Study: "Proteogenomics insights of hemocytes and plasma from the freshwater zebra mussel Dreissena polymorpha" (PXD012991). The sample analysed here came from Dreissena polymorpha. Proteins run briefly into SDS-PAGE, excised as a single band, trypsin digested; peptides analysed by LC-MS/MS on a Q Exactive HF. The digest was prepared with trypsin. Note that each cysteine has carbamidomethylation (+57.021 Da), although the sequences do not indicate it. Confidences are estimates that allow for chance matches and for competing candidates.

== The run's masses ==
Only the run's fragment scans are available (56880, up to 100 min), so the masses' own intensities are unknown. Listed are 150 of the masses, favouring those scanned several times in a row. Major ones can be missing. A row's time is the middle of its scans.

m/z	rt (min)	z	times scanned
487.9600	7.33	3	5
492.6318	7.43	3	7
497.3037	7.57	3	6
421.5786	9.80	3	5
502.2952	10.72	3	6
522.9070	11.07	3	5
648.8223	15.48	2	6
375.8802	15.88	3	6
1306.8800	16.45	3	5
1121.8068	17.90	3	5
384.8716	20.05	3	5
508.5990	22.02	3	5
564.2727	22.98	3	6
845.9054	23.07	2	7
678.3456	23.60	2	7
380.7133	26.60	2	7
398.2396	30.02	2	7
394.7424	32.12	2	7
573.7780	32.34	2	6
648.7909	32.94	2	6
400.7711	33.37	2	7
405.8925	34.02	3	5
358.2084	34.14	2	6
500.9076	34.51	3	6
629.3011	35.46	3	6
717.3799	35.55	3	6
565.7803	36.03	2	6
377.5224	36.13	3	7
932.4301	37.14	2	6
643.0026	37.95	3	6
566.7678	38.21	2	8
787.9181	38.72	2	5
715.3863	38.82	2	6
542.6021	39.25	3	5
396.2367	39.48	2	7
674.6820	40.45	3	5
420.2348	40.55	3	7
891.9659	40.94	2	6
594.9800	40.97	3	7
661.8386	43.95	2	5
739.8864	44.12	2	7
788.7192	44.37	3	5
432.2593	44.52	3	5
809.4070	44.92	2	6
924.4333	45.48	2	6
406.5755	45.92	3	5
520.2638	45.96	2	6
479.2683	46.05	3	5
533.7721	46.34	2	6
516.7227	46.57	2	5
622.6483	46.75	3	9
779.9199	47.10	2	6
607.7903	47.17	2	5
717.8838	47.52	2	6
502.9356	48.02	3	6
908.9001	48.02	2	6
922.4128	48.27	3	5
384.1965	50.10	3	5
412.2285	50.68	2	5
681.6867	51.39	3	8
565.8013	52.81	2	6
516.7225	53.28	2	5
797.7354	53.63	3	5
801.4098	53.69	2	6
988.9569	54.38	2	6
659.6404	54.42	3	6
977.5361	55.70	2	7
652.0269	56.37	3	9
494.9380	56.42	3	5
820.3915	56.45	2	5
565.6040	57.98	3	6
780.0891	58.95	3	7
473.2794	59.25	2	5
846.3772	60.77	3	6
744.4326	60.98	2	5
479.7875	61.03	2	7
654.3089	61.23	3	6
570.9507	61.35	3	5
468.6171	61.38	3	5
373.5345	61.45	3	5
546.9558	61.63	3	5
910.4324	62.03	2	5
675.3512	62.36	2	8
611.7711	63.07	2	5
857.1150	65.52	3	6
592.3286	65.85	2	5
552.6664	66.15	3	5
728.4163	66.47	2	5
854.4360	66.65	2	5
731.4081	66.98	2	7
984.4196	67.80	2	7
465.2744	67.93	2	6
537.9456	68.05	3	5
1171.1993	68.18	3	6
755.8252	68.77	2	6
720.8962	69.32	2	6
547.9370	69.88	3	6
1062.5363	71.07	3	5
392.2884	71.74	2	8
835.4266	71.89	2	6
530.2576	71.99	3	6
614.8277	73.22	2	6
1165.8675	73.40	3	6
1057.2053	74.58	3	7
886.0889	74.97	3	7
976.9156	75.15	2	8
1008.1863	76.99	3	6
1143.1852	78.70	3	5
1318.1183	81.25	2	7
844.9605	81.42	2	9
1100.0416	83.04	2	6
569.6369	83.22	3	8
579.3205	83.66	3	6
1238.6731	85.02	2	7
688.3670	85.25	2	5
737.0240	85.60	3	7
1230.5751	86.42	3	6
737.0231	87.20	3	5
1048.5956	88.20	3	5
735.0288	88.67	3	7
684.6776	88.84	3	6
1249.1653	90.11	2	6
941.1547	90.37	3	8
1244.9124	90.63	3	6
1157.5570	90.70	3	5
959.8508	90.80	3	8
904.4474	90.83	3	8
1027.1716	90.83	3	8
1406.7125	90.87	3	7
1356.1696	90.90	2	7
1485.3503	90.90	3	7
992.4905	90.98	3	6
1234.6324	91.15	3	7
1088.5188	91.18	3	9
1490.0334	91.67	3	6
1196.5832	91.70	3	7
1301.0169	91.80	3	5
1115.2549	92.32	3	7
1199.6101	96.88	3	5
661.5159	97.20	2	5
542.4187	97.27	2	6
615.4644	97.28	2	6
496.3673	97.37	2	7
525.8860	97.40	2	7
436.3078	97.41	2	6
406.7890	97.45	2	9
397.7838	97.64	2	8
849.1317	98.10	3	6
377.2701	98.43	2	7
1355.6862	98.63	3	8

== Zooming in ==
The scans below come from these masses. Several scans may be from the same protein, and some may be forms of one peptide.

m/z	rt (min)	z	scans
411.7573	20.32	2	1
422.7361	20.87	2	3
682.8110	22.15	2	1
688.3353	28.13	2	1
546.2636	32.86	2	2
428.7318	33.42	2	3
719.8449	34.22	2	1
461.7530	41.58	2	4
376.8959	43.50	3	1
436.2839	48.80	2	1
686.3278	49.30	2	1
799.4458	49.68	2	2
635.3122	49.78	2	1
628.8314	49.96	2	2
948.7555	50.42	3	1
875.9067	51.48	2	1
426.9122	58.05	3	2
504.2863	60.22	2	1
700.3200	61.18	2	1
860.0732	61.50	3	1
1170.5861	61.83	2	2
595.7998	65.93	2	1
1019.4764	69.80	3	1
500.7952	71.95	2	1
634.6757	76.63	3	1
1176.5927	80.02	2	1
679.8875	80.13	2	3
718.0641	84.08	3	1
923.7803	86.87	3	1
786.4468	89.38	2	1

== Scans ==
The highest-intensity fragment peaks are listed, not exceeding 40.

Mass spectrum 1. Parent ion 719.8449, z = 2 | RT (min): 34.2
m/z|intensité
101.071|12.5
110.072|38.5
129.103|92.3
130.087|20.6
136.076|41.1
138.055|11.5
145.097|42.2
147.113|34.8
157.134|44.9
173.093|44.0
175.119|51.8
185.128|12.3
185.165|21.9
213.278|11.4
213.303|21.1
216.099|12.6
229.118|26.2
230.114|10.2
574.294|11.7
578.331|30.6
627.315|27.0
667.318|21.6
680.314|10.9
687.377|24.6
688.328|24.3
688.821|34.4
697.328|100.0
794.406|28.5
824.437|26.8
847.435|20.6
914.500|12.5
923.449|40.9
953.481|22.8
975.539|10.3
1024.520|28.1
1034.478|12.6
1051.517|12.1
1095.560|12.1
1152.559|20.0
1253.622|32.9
Explained peaks: 147.113 is y1 +K, 578.331 is y5, 794.406 is y7 +TD, 923.449 is y8 +E, 1051.517 is y9 +Q, 1152.559 is y10 +T, 173.093 is b2 +TA, 129.103 is y1-H2O, 130.087 is y1-NH3, 1034.478 is y9-NH3, 145.097 is a2, 101.071 is Imm-Q
What it could be:
- TANTQETDGFQVK, probability 99%
Protein: DM2 domain-containing protein (DPMN_039246, A0A9D4MIJ7)
Probably mixed in: AIGTAAEHIAQAER (2+, m/z 719.38): 175.119 is y1, 185.128 is b2, 574.294 is y5, 687.377 is y6, 824.437 is y7, 953.481 is y8, 1024.520 is y9, 1095.560 is y10, 1253.622 is y12

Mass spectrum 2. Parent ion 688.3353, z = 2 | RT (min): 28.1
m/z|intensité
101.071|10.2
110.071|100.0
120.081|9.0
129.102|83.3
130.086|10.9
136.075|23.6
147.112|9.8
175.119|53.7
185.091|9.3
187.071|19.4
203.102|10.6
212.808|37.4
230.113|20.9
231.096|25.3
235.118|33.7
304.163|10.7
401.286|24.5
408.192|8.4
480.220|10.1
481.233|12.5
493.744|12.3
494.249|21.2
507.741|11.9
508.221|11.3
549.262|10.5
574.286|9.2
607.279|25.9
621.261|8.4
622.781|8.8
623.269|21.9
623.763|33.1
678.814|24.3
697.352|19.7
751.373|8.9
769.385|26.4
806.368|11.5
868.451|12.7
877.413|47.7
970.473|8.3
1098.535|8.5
Explained peaks: 769.385 is y7, 868.451 is y8 +V, 187.071 is b2 +AD, 508.221 is b5 +SPH, 607.279 is b6 +V, 806.368 is b8 +AQ, 877.413 is b9 +A, 507.741 is b10++ +H, 622.781 is b12++ +TE, 481.233 is y4-H2O, 751.373 is y7-H2O, 494.249 is y9-H2O++, 549.262 is b11-H2O++, 480.220 is a5, 101.071 is Imm-Q, 110.071 is Imm-H
What it could be:
- ADSPHVAQAHTEL, probability 99%
Protein: MIR domain-containing protein (DPMN_057606, A0A9D4HEK1)

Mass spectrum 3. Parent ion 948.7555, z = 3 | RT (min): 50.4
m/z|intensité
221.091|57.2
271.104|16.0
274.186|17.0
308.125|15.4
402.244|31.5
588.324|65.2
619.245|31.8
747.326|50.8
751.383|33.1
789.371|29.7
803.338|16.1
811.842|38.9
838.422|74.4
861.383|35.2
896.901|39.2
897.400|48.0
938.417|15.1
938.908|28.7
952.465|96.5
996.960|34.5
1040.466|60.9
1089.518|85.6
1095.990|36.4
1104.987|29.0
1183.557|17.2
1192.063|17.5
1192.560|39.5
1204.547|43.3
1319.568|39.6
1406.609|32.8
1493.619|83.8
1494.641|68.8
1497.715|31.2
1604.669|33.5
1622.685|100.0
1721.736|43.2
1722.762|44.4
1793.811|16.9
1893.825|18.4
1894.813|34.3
Explained peaks: 274.186 is y2 +VR, 402.244 is y3 +Q, 588.324 is y4 +W, 751.383 is y5 +Y, 838.422 is y6 +S, 952.465 is y7 +N, 1089.518 is y8 +H, 1204.547 is y9 +D, 1319.568 is y10 +D, 1406.609 is y11 +S, 1493.619 is y12 +S, 747.326 is y12++, 1622.685 is y13 +E, 811.842 is y13++, 1721.736 is y14 +V, 861.383 is y14++, 896.901 is y15++ +A, 1893.825 is y16 +T, 996.960 is y17++ +V, 1040.466 is y18++ +S, 221.091 is b2 +YG, 308.125 is b3 +S, 1604.669 is y13-H2O, 803.338 is y13-NH3++, 938.417 is y16-H2O++, 938.908 is y16-NH3++, 1095.990 is y19-NH3++, 619.245 is b7-H2O, 897.400 is y15++ isotope, 1894.813 is y16 isotope
What it could be:
- YGSGSGQQSVTAVESSDDHNSYWQVR, probability 99%
Protein: MIR domain-containing protein (DPMN_057606, A0A9D4HEK1)

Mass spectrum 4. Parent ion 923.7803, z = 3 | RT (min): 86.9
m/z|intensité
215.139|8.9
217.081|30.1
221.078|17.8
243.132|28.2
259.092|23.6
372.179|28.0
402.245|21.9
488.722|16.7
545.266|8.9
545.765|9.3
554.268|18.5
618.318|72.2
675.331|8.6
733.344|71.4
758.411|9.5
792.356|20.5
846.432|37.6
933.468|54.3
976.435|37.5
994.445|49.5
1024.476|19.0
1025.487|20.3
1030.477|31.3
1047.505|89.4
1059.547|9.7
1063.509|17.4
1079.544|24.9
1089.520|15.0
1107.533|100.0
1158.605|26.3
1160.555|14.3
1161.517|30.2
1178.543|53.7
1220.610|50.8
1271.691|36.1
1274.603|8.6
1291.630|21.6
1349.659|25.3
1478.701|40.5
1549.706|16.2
Explained peaks: 402.245 is y3 +NIR, 618.318 is y5 +SE, 733.344 is y6 +D, 846.432 is y7 +I, 933.468 is y8 +S, 1047.505 is y9 +N, 1178.543 is y10 +M, 1291.630 is y11 +L, 1549.706 is y13 +EE, 792.356 is b6, 994.445 is b8 +TT, 1107.533 is b9 +I, 554.268 is b9++, 1220.610 is b10 +I, 1349.659 is b11 +E, 675.331 is b11++, 1478.701 is b12 +E, 1030.477 is y9-NH3, 1161.517 is y10-NH3, 1274.603 is y11-NH3, 976.435 is b8-H2O, 488.722 is b8-H2O++, 1089.520 is b9-H2O, 545.266 is b9-H2O++, 215.139 is int(TI), 217.081 is int(DT), 243.132 is int(IE), 259.092 is int(EE), 372.179 is int(IEE), 545.765 is b9-H2O++ isotope
What it could be:
- YLRDEDTTIIEELMNSIDSENIR, probability 99%
Protein: Uncharacterized protein (DPMN_095519, A0A9D4L7J0)

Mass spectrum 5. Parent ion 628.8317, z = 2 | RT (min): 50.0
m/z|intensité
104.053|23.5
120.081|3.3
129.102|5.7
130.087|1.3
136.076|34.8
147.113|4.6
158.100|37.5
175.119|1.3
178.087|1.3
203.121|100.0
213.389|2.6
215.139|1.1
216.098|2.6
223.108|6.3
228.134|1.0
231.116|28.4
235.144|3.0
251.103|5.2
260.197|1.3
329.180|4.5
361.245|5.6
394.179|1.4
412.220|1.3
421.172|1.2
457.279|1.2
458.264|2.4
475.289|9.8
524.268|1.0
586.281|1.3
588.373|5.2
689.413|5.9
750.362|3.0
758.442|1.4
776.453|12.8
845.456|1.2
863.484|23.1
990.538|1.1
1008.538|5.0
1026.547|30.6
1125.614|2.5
Explained peaks: 147.113 is y1 +K, 260.197 is y2 +L, 361.245 is y3 +T, 475.289 is y4 +N, 588.373 is y5 +L, 689.413 is y6 +T, 776.453 is y7 +S, 863.484 is y8 +S, 1026.547 is y9 +Y, 1125.614 is y10 +V, 231.116 is b2 +MV, 394.179 is b3 +Y, 129.102 is y1-H2O, 130.087 is y1-NH3, 457.279 is y4-H2O, 458.264 is y4-NH3, 758.442 is y7-H2O, 1008.538 is y9-H2O, 203.121 is a2, 215.139 is int(TL), 216.098 is int(NT), 223.108 is int(YS-CO), 228.134 is int(LN), 251.103 is int(YS), 329.180 is int(TLN), 104.053 is Imm-M, 136.076 is Imm-Y
What it could be:
- MVYSSTLNTLK, probability 99%
Protein: ADF-H domain-containing protein (DPMN_093834, A0A9D4R1D6)

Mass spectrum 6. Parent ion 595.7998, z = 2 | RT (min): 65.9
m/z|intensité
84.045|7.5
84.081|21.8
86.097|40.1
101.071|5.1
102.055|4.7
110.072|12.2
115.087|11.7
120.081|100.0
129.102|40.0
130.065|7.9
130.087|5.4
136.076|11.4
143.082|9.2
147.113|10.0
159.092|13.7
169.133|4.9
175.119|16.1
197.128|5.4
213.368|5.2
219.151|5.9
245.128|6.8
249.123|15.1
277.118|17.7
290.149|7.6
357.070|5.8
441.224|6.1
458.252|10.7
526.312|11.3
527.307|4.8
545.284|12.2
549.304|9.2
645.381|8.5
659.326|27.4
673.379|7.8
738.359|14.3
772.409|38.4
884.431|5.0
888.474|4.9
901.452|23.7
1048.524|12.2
Explained peaks: 175.119 is y1 +R, 458.252 is y3 +PW, 545.284 is y4 +S, 659.326 is y5 +N, 772.409 is y6 +L, 901.452 is y7 +E, 1048.524 is y8 +F, 143.082 is b2 +AA, 290.149 is b3 +F, 441.224 is y3-NH3, 884.431 is y7-NH3, 115.087 is a2, 249.123 is int(FE-CO), 277.118 is int(FE), 84.045 is Imm-E-H2O, 86.097 is Imm-L/I, 102.055 is Imm-E, 120.081 is Imm-F, 159.092 is Imm-W
What it could be:
- AAFELNSPWR, probability 99%
Protein: Omega-crystallin (DPMN_103498, A0A9D4K2E0)

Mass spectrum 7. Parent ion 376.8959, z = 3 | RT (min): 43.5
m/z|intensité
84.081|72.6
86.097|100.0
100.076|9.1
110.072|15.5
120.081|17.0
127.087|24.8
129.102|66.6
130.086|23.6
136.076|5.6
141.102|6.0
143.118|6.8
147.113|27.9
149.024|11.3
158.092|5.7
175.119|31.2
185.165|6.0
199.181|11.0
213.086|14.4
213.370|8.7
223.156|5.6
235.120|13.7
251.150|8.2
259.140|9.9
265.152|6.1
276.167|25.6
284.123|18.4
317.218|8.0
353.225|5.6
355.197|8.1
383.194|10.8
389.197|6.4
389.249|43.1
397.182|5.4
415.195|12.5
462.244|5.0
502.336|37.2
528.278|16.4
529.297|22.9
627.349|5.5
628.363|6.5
Explained peaks: 175.119 is y1 +R, 276.167 is y2 +T, 389.249 is y3 +I, 502.336 is y4 +L, 415.195 is b4, 528.278 is b5 +I, 627.349 is b6 +V, 158.092 is y1-NH3, 259.140 is y2-NH3, 397.182 is b4-H2O, 84.081 is Imm-K-NH3, 86.097 is Imm-L/I
What it could be:
- DNKGIVLITR, probability 99%
Protein: Large ribosomal subunit protein eL28 (DPMN_154082, A0A9D4J8T0)

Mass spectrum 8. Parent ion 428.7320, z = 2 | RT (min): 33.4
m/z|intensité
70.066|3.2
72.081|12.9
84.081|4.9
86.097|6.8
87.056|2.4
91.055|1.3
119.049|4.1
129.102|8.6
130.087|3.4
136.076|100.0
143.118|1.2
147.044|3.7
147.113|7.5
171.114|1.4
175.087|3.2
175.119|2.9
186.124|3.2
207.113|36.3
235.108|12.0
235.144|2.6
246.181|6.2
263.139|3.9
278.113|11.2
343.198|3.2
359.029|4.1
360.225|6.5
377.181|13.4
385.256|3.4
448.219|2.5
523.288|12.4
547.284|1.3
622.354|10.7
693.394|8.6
Explained peaks: 147.113 is y1 +K, 246.181 is y2 +V, 360.225 is y3 +N, 523.288 is y4 +Y, 622.354 is y5 +V, 693.394 is y6 +A, 235.108 is b2 +YA, 129.102 is y1-H2O, 130.087 is y1-NH3, 343.198 is y3-NH3, 207.113 is a2, 143.118 is int(AV-CO), 171.114 is int(AV), 235.144 is int(VY-CO), 263.139 is int(VY), 278.113 is int(YN), 377.181 is int(VYN), 448.219 is int(AVYN), 72.081 is Imm-V, 84.081 is Imm-K-NH3, 87.056 is Imm-N, 136.076 is Imm-Y
What it could be:
- YAVYNVK, probability 99%
Protein: ADF-H domain-containing protein (DPMN_093834, A0A9D4R1D6)

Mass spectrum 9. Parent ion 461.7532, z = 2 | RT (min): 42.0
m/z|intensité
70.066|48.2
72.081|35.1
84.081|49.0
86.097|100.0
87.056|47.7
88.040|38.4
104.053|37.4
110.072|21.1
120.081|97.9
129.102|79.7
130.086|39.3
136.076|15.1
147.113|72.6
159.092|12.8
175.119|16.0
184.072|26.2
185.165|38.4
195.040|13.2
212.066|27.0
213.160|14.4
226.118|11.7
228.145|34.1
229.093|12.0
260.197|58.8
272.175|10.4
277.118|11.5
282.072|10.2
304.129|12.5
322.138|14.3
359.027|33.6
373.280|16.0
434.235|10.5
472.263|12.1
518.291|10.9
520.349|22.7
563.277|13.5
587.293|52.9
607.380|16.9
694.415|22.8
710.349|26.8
Explained peaks: 147.113 is y1 +K, 260.197 is y2 +L, 373.280 is y3 +I, 520.349 is y4 +F, 607.380 is y5 +S, 694.415 is y6 +S, 229.093 is b2 +NN, 129.102 is y1-H2O, 130.086 is y1-NH3, 212.066 is b2-NH3, 87.056 is a1, 304.129 is int(SSF-H2O), 322.138 is int(SSF), 84.081 is Imm-K-NH3, 86.097 is Imm-L/I, 120.081 is Imm-F
What it could be:
- NNSSFILK, probability 99%
Protein: Large ribosomal subunit protein eL28 (DPMN_154082, A0A9D4J8T0)

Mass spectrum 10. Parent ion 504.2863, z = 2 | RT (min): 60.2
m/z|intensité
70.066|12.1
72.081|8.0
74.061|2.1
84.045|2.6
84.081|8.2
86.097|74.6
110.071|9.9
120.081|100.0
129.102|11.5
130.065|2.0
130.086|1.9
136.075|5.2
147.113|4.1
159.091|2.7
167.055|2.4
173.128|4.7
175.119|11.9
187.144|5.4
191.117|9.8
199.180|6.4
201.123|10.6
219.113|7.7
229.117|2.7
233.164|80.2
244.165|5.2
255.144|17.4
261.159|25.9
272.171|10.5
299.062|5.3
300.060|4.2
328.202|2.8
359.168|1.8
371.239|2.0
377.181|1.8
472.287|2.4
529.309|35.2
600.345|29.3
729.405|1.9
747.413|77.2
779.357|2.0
Explained peaks: 175.119 is y1 +R, 272.171 is y2 +P, 371.239 is y3 +V, 472.287 is y4 +T, 529.309 is y5 +G, 600.345 is y6 +A, 747.413 is y7 +F, 261.159 is b2 +FI, 255.144 is y2-NH3, 729.405 is y7-H2O, 233.164 is a2, 173.128 is int(TV-CO), 191.117 is int(FA-CO), 201.123 is int(TV), 219.113 is int(FA), 377.181 is int(FAGT), 70.066 is Imm-P, 72.081 is Imm-V, 74.061 is Imm-T, 86.097 is Imm-L/I, 120.081 is Imm-F
What it could be:
- FIFAGTVPR, probability 99%
Protein: TROVE domain-containing protein (DPMN_100666, A0A9D4R8V2)

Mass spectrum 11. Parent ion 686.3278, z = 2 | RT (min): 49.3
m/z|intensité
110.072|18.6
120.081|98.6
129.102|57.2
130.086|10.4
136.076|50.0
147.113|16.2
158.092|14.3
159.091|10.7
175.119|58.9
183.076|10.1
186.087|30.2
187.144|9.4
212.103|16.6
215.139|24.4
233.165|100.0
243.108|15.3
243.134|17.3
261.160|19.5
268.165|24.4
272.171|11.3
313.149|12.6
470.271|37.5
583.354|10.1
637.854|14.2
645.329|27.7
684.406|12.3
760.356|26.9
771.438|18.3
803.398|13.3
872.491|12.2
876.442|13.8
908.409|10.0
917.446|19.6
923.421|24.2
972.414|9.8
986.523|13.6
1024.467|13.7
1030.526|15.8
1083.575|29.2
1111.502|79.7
Explained peaks: 175.119 is y1 +R, 645.329 is y5, 760.356 is y6 +D, 923.421 is y7 +Y, 1024.467 is y8 +T, 1111.502 is y9 +S, 261.160 is b2 +FI, 158.092 is y1-NH3, 233.165 is a2, 120.081 is Imm-F, 136.076 is Imm-Y
What it could be:
- FISTYDQLNDR, probability 99%
Protein: Uncharacterized protein (DPMN_074973, A0A9D3YJI1)

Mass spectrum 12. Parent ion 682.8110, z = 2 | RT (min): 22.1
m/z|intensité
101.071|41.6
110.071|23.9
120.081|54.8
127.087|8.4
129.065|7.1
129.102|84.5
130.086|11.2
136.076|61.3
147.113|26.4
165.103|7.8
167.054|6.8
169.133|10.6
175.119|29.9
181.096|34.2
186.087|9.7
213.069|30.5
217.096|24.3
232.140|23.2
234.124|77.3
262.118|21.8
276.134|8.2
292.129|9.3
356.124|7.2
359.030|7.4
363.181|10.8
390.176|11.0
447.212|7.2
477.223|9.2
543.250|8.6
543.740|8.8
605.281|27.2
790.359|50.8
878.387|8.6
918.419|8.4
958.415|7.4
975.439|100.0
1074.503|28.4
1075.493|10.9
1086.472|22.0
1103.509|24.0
Explained peaks: 175.119 is y1 +R, 232.140 is y2 +G, 363.181 is y3 +M, 477.223 is y4 +N, 605.281 is y5 +Q, 790.359 is y7 +GQ, 918.419 is y8 +Q, 975.439 is y9 +G, 1103.509 is y10 +Q, 262.118 is b2 +NF, 390.176 is b3 +Q, 958.415 is y9-NH3, 1086.472 is y10-NH3, 543.740 is y10-NH3++, 234.124 is a2, 186.087 is int(QG), 276.134 is int(FQ), 101.071 is Imm-Q, 120.081 is Imm-F
What it could be:
- NFQGQGQQNMGR, probability 99%
Protein: B30.2/SPRY domain-containing protein (DPMN_032399, A0A9D4RHX6)

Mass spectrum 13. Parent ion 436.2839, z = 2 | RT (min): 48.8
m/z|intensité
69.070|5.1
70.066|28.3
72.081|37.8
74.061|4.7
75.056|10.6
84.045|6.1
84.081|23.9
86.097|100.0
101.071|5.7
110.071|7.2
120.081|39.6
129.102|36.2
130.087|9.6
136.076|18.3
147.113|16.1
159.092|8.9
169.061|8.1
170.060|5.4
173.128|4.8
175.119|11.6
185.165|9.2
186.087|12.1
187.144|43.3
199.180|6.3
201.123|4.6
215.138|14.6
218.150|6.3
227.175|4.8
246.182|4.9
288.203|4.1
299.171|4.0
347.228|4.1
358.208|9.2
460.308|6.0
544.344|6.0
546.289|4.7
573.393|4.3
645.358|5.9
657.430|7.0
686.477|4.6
Explained peaks: 147.113 is y1 +K, 218.150 is y2 +A, 544.344 is y6, 657.430 is y7 +L, 215.138 is b2 +TL, 129.102 is y1-H2O, 130.087 is y1-NH3, 201.123 is y2-NH3, 74.061 is a1, 187.144 is a2, 199.180 is int(LL-CO), 227.175 is int(LL), 72.081 is Imm-V, 84.081 is Imm-K-NH3, 86.097 is Imm-L/I
What it could be:
- TLLAGVVAK, probability 70%
Protein: Peroxisomal ATPase PEX1 (DPMN_139144, A0A9D4G5S8), if the peptide is right

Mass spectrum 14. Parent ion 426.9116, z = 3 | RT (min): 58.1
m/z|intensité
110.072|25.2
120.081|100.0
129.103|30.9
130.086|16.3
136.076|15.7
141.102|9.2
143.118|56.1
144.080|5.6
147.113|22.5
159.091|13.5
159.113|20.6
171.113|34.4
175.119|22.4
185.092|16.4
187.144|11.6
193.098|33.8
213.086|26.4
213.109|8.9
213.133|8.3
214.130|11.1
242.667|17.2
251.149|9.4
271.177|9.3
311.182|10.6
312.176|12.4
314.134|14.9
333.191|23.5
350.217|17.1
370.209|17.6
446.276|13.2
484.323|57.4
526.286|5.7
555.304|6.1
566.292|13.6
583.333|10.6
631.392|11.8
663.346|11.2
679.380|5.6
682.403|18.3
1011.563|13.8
Explained peaks: 147.113 is y1 +K, 333.191 is y2 +W, 446.276 is y3 +I, 583.333 is y4 +H, 682.403 is y5 +V, 1011.563 is y8 +DTI, 370.209 is y9+++ +P, 171.113 is b2 +VA, 129.103 is y1-H2O, 130.086 is y1-NH3, 143.118 is a2, 314.134 is int(PDT), 350.217 is int(IVH), 526.286 is int(PDTIV), 663.346 is int(PDTIVH), 110.072 is Imm-H, 159.091 is Imm-W
What it could be:
- VAPDTIVHIWK, probability 99%
Protein: Beta-hexosaminidase (DPMN_048373, A0A9D4DDB0)

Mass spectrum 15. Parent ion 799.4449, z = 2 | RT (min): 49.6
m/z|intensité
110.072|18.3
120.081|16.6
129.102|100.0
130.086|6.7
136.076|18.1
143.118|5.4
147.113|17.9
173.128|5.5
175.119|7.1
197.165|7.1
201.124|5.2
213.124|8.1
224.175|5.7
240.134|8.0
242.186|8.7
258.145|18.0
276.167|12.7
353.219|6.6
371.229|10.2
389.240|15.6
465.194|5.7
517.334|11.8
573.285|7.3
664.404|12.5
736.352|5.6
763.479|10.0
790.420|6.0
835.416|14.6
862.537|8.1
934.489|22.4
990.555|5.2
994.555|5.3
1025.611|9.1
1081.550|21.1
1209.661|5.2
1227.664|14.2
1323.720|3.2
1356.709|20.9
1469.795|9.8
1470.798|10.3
Explained peaks: 147.113 is y1 +K, 389.240 is y3 +IE, 517.334 is y4 +K, 664.404 is y5 +F, 763.479 is y6 +V, 862.537 is y7 +V, 1025.611 is y8 +Y, 1227.664 is y10 +SD, 1356.709 is y11 +E, 1469.795 is y12 +L, 242.186 is b2 +KL, 371.229 is b3 +E, 573.285 is b5 +SD, 736.352 is b6 +Y, 835.416 is b7 +V, 934.489 is b8 +V, 1081.550 is b9 +F, 1209.661 is b10 +K, 129.102 is y1-H2O, 130.086 is y1-NH3, 258.145 is y2-H2O, 224.175 is b2-H2O, 353.219 is b3-H2O, 120.081 is Imm-F, 136.076 is Imm-Y, 1470.798 is y12 isotope
What it could be:
- KLESDYVVFKIEK, probability 99%
Protein: ADF-H domain-containing protein (DPMN_093834, A0A9D4R1D6)

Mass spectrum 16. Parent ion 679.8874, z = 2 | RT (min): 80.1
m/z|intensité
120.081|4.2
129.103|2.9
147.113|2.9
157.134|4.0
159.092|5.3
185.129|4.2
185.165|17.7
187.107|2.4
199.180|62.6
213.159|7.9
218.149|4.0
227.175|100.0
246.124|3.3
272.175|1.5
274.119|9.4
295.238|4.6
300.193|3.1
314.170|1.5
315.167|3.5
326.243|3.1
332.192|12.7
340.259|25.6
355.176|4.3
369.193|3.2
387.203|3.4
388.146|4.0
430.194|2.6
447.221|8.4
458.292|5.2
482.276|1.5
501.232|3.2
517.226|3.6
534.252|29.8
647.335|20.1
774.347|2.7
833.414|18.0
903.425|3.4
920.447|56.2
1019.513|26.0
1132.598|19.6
Explained peaks: 147.113 is y1 +K, 218.149 is y2 +A, 332.192 is y3 +N, 447.221 is y4 +D, 534.252 is y5 +S, 647.335 is y6 +I, 833.414 is y7 +W, 920.447 is y8 +S, 1019.513 is y9 +V, 1132.598 is y10 +L, 227.175 is b2 +LL, 340.259 is b3 +L, 129.103 is y1-H2O, 315.167 is y3-NH3, 430.194 is y4-NH3, 517.226 is y5-NH3, 903.425 is y8-NH3, 199.180 is a2, 185.165 is int(LV-CO), 187.107 is int(VS), 213.159 is int(LV), 246.124 is int(SW-CO), 274.119 is int(SW), 300.193 is int(LVS), 326.243 is int(LLV), 369.193 is int(SWI-H2O), 387.203 is int(SWI), 388.146 is int(SDNA), 159.092 is Imm-W
What it could be:
- LLLVSWISDNAK, probability 99%
Protein: ADF-H domain-containing protein (DPMN_093834, A0A9D4R1D6)

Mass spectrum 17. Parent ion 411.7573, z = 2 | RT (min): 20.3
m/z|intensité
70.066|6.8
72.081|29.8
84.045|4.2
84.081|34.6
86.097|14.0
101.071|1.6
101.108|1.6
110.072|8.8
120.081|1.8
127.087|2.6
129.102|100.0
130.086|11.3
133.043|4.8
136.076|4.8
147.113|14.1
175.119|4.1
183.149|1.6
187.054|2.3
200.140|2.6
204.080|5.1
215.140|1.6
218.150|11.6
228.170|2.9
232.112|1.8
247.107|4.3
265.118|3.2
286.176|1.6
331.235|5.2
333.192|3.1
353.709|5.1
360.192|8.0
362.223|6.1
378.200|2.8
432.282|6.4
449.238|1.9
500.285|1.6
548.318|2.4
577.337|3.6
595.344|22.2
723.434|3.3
Explained peaks: 147.113 is y1 +K, 218.150 is y2 +A, 331.235 is y3 +L, 432.282 is y4 +T, 595.344 is y5 +Y, 723.434 is y6 +K, 362.223 is y6++, 228.170 is b2 +VK, 129.102 is y1-H2O, 130.086 is y1-NH3, 200.140 is y2-H2O, 577.337 is y5-H2O, 353.709 is y6-NH3++, 286.176 is int(TLA), 360.192 is int(YTL-H2O), 378.200 is int(YTL), 449.238 is int(YTLA), 72.081 is Imm-V, 84.081 is Imm-K-NH3, 86.097 is Imm-L/I, 101.108 is Imm-K, 136.076 is Imm-Y
What it could be:
- VKYTLAK, probability 99%
Protein: Small ribosomal subunit protein uS4 (DPMN_034282, A0A9D4M6J5)

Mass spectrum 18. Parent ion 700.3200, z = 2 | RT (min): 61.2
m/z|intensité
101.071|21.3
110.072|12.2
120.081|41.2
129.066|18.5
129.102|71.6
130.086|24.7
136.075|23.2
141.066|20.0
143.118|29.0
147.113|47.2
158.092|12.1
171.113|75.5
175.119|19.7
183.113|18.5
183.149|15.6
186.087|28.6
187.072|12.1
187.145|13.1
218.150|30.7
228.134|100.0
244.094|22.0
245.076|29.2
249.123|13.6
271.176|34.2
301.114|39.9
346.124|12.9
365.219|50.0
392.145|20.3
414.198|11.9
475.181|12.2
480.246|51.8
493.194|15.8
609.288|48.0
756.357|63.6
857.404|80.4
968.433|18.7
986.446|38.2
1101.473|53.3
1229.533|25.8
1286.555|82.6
Explained peaks: 147.113 is y1 +K, 218.150 is y2 +A, 365.219 is y3 +F, 480.246 is y4 +D, 609.288 is y5 +E, 756.357 is y6 +F, 857.404 is y7 +T, 986.446 is y8 +E, 1101.473 is y9 +D, 1229.533 is y11 +GA, 1286.555 is y12 +G, 171.113 is b2 +IG, 228.134 is b3 +G, 414.198 is b5 +AD, 129.102 is y1-H2O, 130.086 is y1-NH3, 968.433 is y8-H2O, 143.118 is a2, 101.071 is int(GA-CO), 129.066 is int(GA), 186.087 is int(GGA), 187.072 is int(AD), 244.094 is int(GAD), 245.076 is int(DE), 249.123 is int(TF), 301.114 is int(GGAD), 346.124 is int(DET), 392.145 is int(FED), 493.194 is int(DETF), 120.081 is Imm-F
What it could be:
- IGGADETFEDFAK, probability 99%
Protein: ADF-H domain-containing protein (DPMN_093834, A0A9D4R1D6)

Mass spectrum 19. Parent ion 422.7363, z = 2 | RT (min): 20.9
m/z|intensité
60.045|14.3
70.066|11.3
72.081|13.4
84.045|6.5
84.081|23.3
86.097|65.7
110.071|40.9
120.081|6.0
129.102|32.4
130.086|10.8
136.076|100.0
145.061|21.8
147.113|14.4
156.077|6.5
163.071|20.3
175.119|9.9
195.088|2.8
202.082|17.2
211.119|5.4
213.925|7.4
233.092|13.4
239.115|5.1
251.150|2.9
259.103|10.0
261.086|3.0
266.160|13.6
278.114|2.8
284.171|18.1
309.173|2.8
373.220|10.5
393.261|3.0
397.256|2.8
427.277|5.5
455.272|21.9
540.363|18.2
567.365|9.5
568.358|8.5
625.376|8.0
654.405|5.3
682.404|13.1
Explained peaks: 147.113 is y1 +K, 284.171 is y2 +H, 397.256 is y3 +I, 567.365 is y5 +GL, 278.114 is b2 +YN, 129.102 is y1-H2O, 130.086 is y1-NH3, 266.160 is y2-H2O, 261.086 is b2-NH3, 251.150 is int(IH), 84.081 is Imm-K-NH3, 86.097 is Imm-L/I, 110.071 is Imm-H, 136.076 is Imm-Y
What it could be:
- YNGLIHK, probability 95%
Protein: Large ribosomal subunit protein eL28 (DPMN_154082, A0A9D4J8T0)

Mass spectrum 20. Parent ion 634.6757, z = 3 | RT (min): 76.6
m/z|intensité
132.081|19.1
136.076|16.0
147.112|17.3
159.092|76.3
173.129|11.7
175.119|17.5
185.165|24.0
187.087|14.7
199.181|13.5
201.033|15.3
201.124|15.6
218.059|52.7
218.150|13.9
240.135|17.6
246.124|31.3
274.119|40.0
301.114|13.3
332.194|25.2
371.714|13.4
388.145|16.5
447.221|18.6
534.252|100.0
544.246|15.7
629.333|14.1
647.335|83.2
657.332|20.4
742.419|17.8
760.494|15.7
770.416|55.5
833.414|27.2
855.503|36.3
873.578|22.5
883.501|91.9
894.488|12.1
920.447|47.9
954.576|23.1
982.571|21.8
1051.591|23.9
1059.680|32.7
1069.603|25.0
Compared with scan 16, the neutral mass is about 543.25 Da heavier. Recurring here: that scan's y1, y2, y3, y4, y5, y6, y7 and y8. Moved by the same mass: that scan's b2 to 770.416 (b7 here), b3 to 883.501 (b8 here).
Explained peaks: 147.112 is y1 +K, 218.150 is y2 +A, 332.194 is y3 +N, 447.221 is y4 +D, 534.252 is y5 +S, 647.335 is y6 +I, 833.414 is y7 +W, 920.447 is y8 +S, 388.145 is b4, 544.246 is b5 +R, 657.332 is b6 +L, 770.416 is b7 +L, 883.501 is b8 +L, 982.571 is b9 +V, 1069.603 is b10 +S, 201.124 is y2-NH3, 1051.591 is b10-H2O, 629.333 is a6, 742.419 is a7, 855.503 is a8, 954.576 is a9, 246.124 is int(SW-CO), 274.119 is int(SW), 301.114 is int(DNA), 159.092 is Imm-W
What it could be:
- GNTDRLLLVSWISDNAK, probability 99%
Protein: ADF-H domain-containing protein (DPMN_093834, A0A9D4R1D6)

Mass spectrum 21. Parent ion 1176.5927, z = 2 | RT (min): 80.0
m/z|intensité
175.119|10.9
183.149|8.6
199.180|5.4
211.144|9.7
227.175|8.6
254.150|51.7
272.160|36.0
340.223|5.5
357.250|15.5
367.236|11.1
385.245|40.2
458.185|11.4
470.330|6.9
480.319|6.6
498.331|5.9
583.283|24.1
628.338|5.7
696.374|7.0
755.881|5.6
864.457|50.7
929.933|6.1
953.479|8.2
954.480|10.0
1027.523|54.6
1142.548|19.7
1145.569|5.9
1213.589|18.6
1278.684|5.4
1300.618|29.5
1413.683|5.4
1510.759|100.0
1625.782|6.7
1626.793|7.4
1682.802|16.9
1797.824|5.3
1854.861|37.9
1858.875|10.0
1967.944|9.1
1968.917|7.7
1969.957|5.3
Explained peaks: 175.119 is y1 +R, 583.283 is y5, 696.374 is y6 +I, 864.457 is y8 +PA, 1027.523 is y9 +Y, 1142.548 is y10 +D, 1213.589 is y11 +A, 1300.618 is y12 +S, 1510.759 is y14 +PL, 755.881 is y14++, 1625.782 is y15 +D, 1682.802 is y16 +G, 1797.824 is y17 +D, 1854.861 is y18 +G, 1967.944 is y19 +I, 272.160 is b3 +GTL, 385.245 is b4 +L, 498.331 is b5 +I, 254.150 is b3-H2O, 367.236 is b4-H2O, 480.319 is b5-H2O, 357.250 is a4, 183.149 is int(PL-CO), 199.180 is int(LL-CO), 211.144 is int(PL), 227.175 is int(LL), 1626.793 is y15 isotope
What it could be:
- GTLLIGDGDPLSADYPAISSAYR, probability 98%
Protein: Uncharacterized protein (DPMN_095519, A0A9D4L7J0)

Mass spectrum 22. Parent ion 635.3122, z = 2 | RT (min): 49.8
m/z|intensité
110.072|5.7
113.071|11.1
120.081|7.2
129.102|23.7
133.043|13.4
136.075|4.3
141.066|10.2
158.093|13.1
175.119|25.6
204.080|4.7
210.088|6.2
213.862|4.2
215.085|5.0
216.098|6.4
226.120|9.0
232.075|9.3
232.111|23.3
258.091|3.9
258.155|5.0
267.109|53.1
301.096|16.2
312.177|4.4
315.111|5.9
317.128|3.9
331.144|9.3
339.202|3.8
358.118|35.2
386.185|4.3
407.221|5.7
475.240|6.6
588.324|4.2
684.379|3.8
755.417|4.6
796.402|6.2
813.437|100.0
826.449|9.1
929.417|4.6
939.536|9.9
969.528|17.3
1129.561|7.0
Explained peaks: 175.119 is y1 +R, 312.177 is y2 +H, 475.240 is y3 +Y, 588.324 is y4 +I, 813.437 is y6 +PQ, 407.221 is y6++, 969.528 is y8 +GV, 1129.561 is y9 +C, 141.066 is b1 +[+43.0058]-P, 301.096 is b2 +C, 358.118 is b3 +G, 158.093 is y1-NH3, 796.402 is y6-NH3, 113.071 is a1, 226.120 is int(PQ), 317.128 is int(CGV), 339.202 is int(PQI), 110.072 is Imm-H, 133.043 is Imm-C(cam), 136.075 is Imm-Y
What it could be:
- [+43.0058]-PCGVPQIYHR, probability 90%
Protein: Small ribosomal subunit protein uS4 (DPMN_034282, A0A9D4M6J5)

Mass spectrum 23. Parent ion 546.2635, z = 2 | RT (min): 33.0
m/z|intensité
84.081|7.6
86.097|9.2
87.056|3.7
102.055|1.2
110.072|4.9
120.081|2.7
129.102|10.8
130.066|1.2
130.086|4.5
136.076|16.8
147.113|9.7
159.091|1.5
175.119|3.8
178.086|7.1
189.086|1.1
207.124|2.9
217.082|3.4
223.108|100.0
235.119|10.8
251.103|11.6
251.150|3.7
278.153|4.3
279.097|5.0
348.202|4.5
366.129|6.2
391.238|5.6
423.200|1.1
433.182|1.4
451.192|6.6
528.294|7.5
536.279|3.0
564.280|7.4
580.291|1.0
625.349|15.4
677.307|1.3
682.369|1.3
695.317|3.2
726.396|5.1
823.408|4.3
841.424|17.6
Explained peaks: nothing assigned
What it could be: unidentified

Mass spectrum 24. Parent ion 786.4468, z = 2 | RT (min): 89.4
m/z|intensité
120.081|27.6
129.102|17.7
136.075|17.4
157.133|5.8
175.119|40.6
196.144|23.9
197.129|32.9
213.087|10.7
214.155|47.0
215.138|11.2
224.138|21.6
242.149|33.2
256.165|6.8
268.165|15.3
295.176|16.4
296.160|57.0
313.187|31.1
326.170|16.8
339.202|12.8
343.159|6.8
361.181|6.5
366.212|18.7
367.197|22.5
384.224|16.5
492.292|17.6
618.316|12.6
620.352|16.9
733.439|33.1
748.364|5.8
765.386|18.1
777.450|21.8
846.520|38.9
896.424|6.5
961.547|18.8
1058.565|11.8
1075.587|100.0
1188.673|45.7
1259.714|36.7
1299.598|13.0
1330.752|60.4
Explained peaks: 175.119 is y1 +R, 492.292 is y4 +GLF, 620.352 is y5 +Q, 733.439 is y6 +L, 846.520 is y7 +I, 961.547 is y8 +D, 1075.587 is y9 +N, 1188.673 is y10 +I, 1259.714 is y11 +A, 1330.752 is y12 +A, 242.149 is b2 +QL, 313.187 is b3 +A, 384.224 is b4 +A, 1058.565 is y9-NH3, 224.138 is b2-H2O, 295.176 is b3-H2O, 296.160 is b3-NH3, 366.212 is b4-H2O, 367.197 is b4-NH3, 214.155 is a2, 777.450 is precursor-H2O++, 256.165 is int(LAA), 343.159 is int(IND), 120.081 is Imm-F
What it could be:
- QLAAINDILQGLFR, probability 99%
Protein: TROVE domain-containing protein (DPMN_100666, A0A9D4R8V2)

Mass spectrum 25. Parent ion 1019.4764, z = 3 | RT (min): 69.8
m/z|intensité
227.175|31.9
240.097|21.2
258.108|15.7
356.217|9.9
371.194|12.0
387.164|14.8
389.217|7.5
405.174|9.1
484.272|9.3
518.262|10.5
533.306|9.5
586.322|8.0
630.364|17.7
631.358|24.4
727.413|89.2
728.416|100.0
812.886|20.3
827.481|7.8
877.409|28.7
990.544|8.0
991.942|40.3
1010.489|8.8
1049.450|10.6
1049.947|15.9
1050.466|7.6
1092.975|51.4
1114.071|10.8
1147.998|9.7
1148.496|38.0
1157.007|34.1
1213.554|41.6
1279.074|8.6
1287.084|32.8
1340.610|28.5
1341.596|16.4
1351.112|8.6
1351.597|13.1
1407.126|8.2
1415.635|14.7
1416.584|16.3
Explained peaks: 1340.610 is y11, 812.886 is y13++ +QR, 877.409 is y14++ +E, 991.942 is y16++ +ND, 1049.450 is y17++ +D, 1092.975 is y18++ +S, 1157.007 is y19++ +Q, 1213.554 is y20++ +L, 1287.084 is y21++ +F, 1351.112 is y22++ +Q, 1415.635 is y23++ +E, 227.175 is b2 +LL, 356.217 is b3 +E, 484.272 is b4 +Q, 1147.998 is y19-H2O++, 1148.496 is y19-NH3++, 1407.126 is y23-NH3++, 727.413 is b6-NH3, 240.097 is int(EQ-H2O), 258.108 is int(EQ), 371.194 is int(LEQ), 389.217 is int(QFL), 518.262 is int(LEQF), 1049.947 is y17++ isotope
What it could be:
- LLEQFLQSDNDEQRPGYIQCGNFER, probability 90%
Protein: Bcl-2 Bcl-2 homology region 1-3 domain-containing protein (DPMN_042671, A0A9D4D0T6)

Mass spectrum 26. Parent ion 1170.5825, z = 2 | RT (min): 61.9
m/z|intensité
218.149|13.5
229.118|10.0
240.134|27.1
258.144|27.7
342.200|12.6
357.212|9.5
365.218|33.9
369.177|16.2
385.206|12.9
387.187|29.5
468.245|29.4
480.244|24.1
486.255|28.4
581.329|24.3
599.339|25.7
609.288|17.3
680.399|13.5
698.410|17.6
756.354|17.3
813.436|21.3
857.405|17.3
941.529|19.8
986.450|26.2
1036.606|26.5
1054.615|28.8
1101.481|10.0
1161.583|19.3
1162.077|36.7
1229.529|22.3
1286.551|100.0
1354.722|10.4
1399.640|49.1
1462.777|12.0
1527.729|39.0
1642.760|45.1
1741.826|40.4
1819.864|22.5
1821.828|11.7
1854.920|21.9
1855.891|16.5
Compared with scan 18, this peptide measures about 940.52 Da heavier. Shared peaks include that scan's y4, y5, y6, y7, y8, y9, y11 and y12. Moved by the same mass: that scan's b5 to 1354.722 (b13 here).
Explained peaks: 218.149 is y2 +AK, 365.218 is y3 +F, 480.244 is y4 +D, 609.288 is y5 +E, 756.354 is y6 +F, 857.405 is y7 +T, 986.450 is y8 +E, 1101.481 is y9 +D, 1229.529 is y11 +GA, 1286.551 is y12 +G, 1399.640 is y13 +I, 1527.729 is y14 +K, 1642.760 is y15 +D, 1741.826 is y16 +V, 1854.920 is y17 +I, 258.144 is b2 +EK, 387.187 is b3 +E, 486.255 is b4 +V, 599.339 is b5 +I, 698.410 is b6 +V, 813.436 is b7 +D, 941.529 is b8 +K, 1054.615 is b9 +I, 1354.722 is b13, 240.134 is b2-H2O, 369.177 is b3-H2O, 468.245 is b4-H2O, 581.329 is b5-H2O, 680.399 is b6-H2O, 1036.606 is b9-H2O, 1161.583 is precursor-H2O++, 1162.077 is precursor-NH3++, 229.118 is int(EV), 342.200 is int(EVI), 357.212 is int(KEV)
What it could be:
- EKEVIVDKIGGADETFEDFAK, probability 99%
Protein: ADF-H domain-containing protein (DPMN_093834, A0A9D4R1D6)

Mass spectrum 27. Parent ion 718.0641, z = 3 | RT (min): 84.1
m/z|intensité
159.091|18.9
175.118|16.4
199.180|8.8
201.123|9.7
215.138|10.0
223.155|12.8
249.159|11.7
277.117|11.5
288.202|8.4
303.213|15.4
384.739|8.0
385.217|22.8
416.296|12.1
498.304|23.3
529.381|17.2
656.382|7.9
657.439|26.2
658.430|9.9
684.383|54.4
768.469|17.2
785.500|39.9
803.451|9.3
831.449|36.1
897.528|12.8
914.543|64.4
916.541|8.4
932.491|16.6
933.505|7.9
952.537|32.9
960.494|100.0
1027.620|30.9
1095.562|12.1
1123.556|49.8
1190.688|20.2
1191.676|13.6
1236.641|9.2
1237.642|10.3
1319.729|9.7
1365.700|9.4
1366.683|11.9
Explained peaks: nothing assigned
What it could be: not identified

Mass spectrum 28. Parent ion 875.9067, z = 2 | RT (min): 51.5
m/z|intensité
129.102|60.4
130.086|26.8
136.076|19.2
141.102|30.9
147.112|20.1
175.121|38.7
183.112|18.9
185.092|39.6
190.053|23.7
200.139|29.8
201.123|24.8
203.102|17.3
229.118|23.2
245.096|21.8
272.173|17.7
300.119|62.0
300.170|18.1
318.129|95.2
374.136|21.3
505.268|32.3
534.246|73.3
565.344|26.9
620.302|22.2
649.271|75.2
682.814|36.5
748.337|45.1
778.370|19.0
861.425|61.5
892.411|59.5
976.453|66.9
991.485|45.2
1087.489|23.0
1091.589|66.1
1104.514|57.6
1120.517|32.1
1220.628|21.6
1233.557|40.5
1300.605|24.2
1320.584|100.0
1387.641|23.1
Explained peaks: 175.121 is y1 +R, 505.268 is y5, 620.302 is y6 +D, 778.370 is y8 +SA, 892.411 is y9 +N, 991.485 is y10 +V, 1120.517 is y11 +E, 682.814 is y13++ +PM[+15.9949], 300.170 is b2 +LW, 1387.641 is y14-CH4SO, 272.173 is a2, 374.136 is int(PM[+15.9949]E)
What it could be:
- LWSPM[+15.9949]EVNSADAATSR, probability 99%
Protein: Beta-hexosaminidase (DPMN_048373, A0A9D4DDB0)

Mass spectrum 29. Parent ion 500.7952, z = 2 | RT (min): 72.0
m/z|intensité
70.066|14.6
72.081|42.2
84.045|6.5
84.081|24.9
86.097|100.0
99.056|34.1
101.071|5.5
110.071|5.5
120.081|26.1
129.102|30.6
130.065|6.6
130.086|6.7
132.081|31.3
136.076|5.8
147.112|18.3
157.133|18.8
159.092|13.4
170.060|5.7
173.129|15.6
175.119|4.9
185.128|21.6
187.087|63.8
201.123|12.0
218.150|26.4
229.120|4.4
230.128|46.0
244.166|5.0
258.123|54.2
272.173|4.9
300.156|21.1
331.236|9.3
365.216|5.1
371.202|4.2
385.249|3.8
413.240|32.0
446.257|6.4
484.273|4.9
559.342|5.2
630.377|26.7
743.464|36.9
Explained peaks: 147.112 is y1 +K, 218.150 is y2 +A, 331.236 is y3 +I, 446.257 is y4 +D, 559.342 is y5 +I, 630.377 is y6 +A, 743.464 is y7 +L, 258.123 is b2 +AW, 371.202 is b3 +L, 129.102 is y1-H2O, 130.086 is y1-NH3, 201.123 is y2-NH3, 230.128 is a2, 157.133 is int(LA-CO), 185.128 is int(LA), 229.120 is int(ID), 300.156 is int(AID), 413.240 is int(LAID), 84.081 is Imm-K-NH3, 86.097 is Imm-L/I, 159.092 is Imm-W
What it could be:
- AWLAIDIAK, probability 90%
Protein: NACHT domain-containing protein (DPMN_158460, A0A9D4ELE7)

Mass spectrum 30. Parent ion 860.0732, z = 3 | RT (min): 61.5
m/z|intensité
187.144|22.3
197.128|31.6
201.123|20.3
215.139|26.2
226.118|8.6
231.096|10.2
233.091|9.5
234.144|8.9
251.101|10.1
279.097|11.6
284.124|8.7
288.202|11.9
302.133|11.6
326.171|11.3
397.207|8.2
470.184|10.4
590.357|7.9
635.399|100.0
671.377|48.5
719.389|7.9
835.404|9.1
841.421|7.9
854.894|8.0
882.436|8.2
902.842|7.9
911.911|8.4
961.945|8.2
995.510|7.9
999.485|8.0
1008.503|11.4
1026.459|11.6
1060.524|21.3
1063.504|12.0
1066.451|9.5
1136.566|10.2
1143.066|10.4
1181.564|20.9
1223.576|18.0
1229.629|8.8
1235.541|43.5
Explained peaks: 288.202 is y2 +IR, 635.399 is y5 +PHI, 1008.503 is y8 +EED, 1136.566 is y9 +Q, 911.911 is y15++, 215.139 is b2 +LT, 197.128 is b2-H2O, 326.171 is b3-H2O, 397.207 is b4-H2O, 187.144 is a2, 284.124 is int(TEA-H2O), 302.133 is int(TEA)
What it could be:
- LTEALEVDFGDDHQEEDPHIIR, probability 90%
Protein: B30.2/SPRY domain-containing protein (DPMN_032399, A0A9D4RHX6)

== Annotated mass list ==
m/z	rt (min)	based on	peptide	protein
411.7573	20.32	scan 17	VKYTLAK	Small ribosomal subunit protein uS4 (A0A9D4M6J5)
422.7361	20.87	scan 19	YNGLIHK	Large ribosomal subunit protein eL28 (A0A9D4J8T0)
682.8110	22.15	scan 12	NFQGQGQQNMGR	B30.2/SPRY domain-containing protein (A0A9D4RHX6)
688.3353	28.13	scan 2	ADSPHVAQAHTEL	MIR domain-containing protein (A0A9D4HEK1)
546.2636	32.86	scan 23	not assigned	-
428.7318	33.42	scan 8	YAVYNVK	ADF-H domain-containing protein (A0A9D4R1D6)
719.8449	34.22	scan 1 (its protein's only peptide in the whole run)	TANTQETDGFQVK	DM2 domain-containing protein (A0A9D4MIJ7) (rests on one peptide)
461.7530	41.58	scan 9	NNSSFILK	Large ribosomal subunit protein eL28 (A0A9D4J8T0)
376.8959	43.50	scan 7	DNKGIVLITR	Large ribosomal subunit protein eL28 (A0A9D4J8T0)
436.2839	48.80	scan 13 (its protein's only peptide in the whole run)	TLLAGVVAK (uncertain)	Peroxisomal ATPase PEX1 (A0A9D4G5S8), if the peptide is right (rests on one peptide)
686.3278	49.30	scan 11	FISTYDQLNDR	Uncharacterized protein (A0A9D3YJI1)
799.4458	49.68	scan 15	KLESDYVVFKIEK	ADF-H domain-containing protein (A0A9D4R1D6)
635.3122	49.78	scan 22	[+43.0058]-PCGVPQIYHR	Small ribosomal subunit protein uS4 (A0A9D4M6J5)
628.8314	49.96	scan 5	MVYSSTLNTLK	ADF-H domain-containing protein (A0A9D4R1D6)
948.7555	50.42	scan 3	YGSGSGQQSVTAVESSDDHNSYWQVR	MIR domain-containing protein (A0A9D4HEK1)
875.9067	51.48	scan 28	LWSPM[+15.9949]EVNSADAATSR	Beta-hexosaminidase (A0A9D4DDB0)
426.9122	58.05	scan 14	VAPDTIVHIWK	Beta-hexosaminidase (A0A9D4DDB0)
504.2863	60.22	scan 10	FIFAGTVPR	TROVE domain-containing protein (A0A9D4R8V2)
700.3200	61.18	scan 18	IGGADETFEDFAK	ADF-H domain-containing protein (A0A9D4R1D6)
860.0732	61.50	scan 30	LTEALEVDFGDDHQEEDPHIIR	B30.2/SPRY domain-containing protein (A0A9D4RHX6)
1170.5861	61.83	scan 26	EKEVIVDKIGGADETFEDFAK	ADF-H domain-containing protein (A0A9D4R1D6)
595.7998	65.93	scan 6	AAFELNSPWR	Omega-crystallin (A0A9D4K2E0)
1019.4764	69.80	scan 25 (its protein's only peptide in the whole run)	LLEQFLQSDNDEQRPGYIQCGNFER	Bcl-2 Bcl-2 homology region 1-3 domain-containing protein (A0A9D4D0T6) (rests on one peptide)
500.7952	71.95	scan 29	AWLAIDIAK	NACHT domain-containing protein (A0A9D4ELE7)
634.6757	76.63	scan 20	GNTDRLLLVSWISDNAK	ADF-H domain-containing protein (A0A9D4R1D6)
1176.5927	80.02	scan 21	GTLLIGDGDPLSADYPAISSAYR	Uncharacterized protein (A0A9D4L7J0)
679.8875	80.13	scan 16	LLLVSWISDNAK	ADF-H domain-containing protein (A0A9D4R1D6)
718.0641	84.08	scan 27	not assigned	-
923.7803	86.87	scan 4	YLRDEDTTIIEELMNSIDSENIR	Uncharacterized protein (A0A9D4L7J0)
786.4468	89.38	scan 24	QLAAINDILQGLFR	TROVE domain-containing protein (A0A9D4R8V2)

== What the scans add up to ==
- Scans 2 and 3: 2 peptides of MIR domain-containing protein (DPMN_057606, A0A9D4HEK1). These scans cover residues 55-80 and 215-227 of its 227 residues.
- Scans 4 and 21: 2 peptides of Uncharacterized protein (DPMN_095519, A0A9D4L7J0). These scans cover residues 59-81 and 264-286 of its 516 residues.
- Scans 5, 8, 15, 16, 18, 20 and 26: 7 peptides of ADF-H domain-containing protein (DPMN_093834, A0A9D4R1D6). These scans cover residues 23-56, 65-71, 73-89 and 94-104 of its 132 residues.
- Scans 7, 9 and 19: 3 peptides of Large ribosomal subunit protein eL28 (DPMN_154082, A0A9D4J8T0). These scans cover residues 14-21, 42-48 and 58-67 of its 137 residues.
- Scans 10 and 24: 2 peptides of TROVE domain-containing protein (DPMN_100666, A0A9D4R8V2). These scans cover residues 43-65 of its 644 residues.
- Scans 12 and 30: 2 peptides of B30.2/SPRY domain-containing protein (DPMN_032399, A0A9D4RHX6). These scans cover residues 390-411 and 1031-1042 of its 1366 residues.
- Scans 14 and 28: 2 peptides of Beta-hexosaminidase (DPMN_048373, A0A9D4DDB0). These scans cover residues 406-416 and 503-518 of its 546 residues.
- Scans 17 and 22: 2 peptides of Small ribosomal subunit protein uS4 (DPMN_034282, A0A9D4M6J5). These scans cover residues 2-11 and 46-52 of its 104 residues.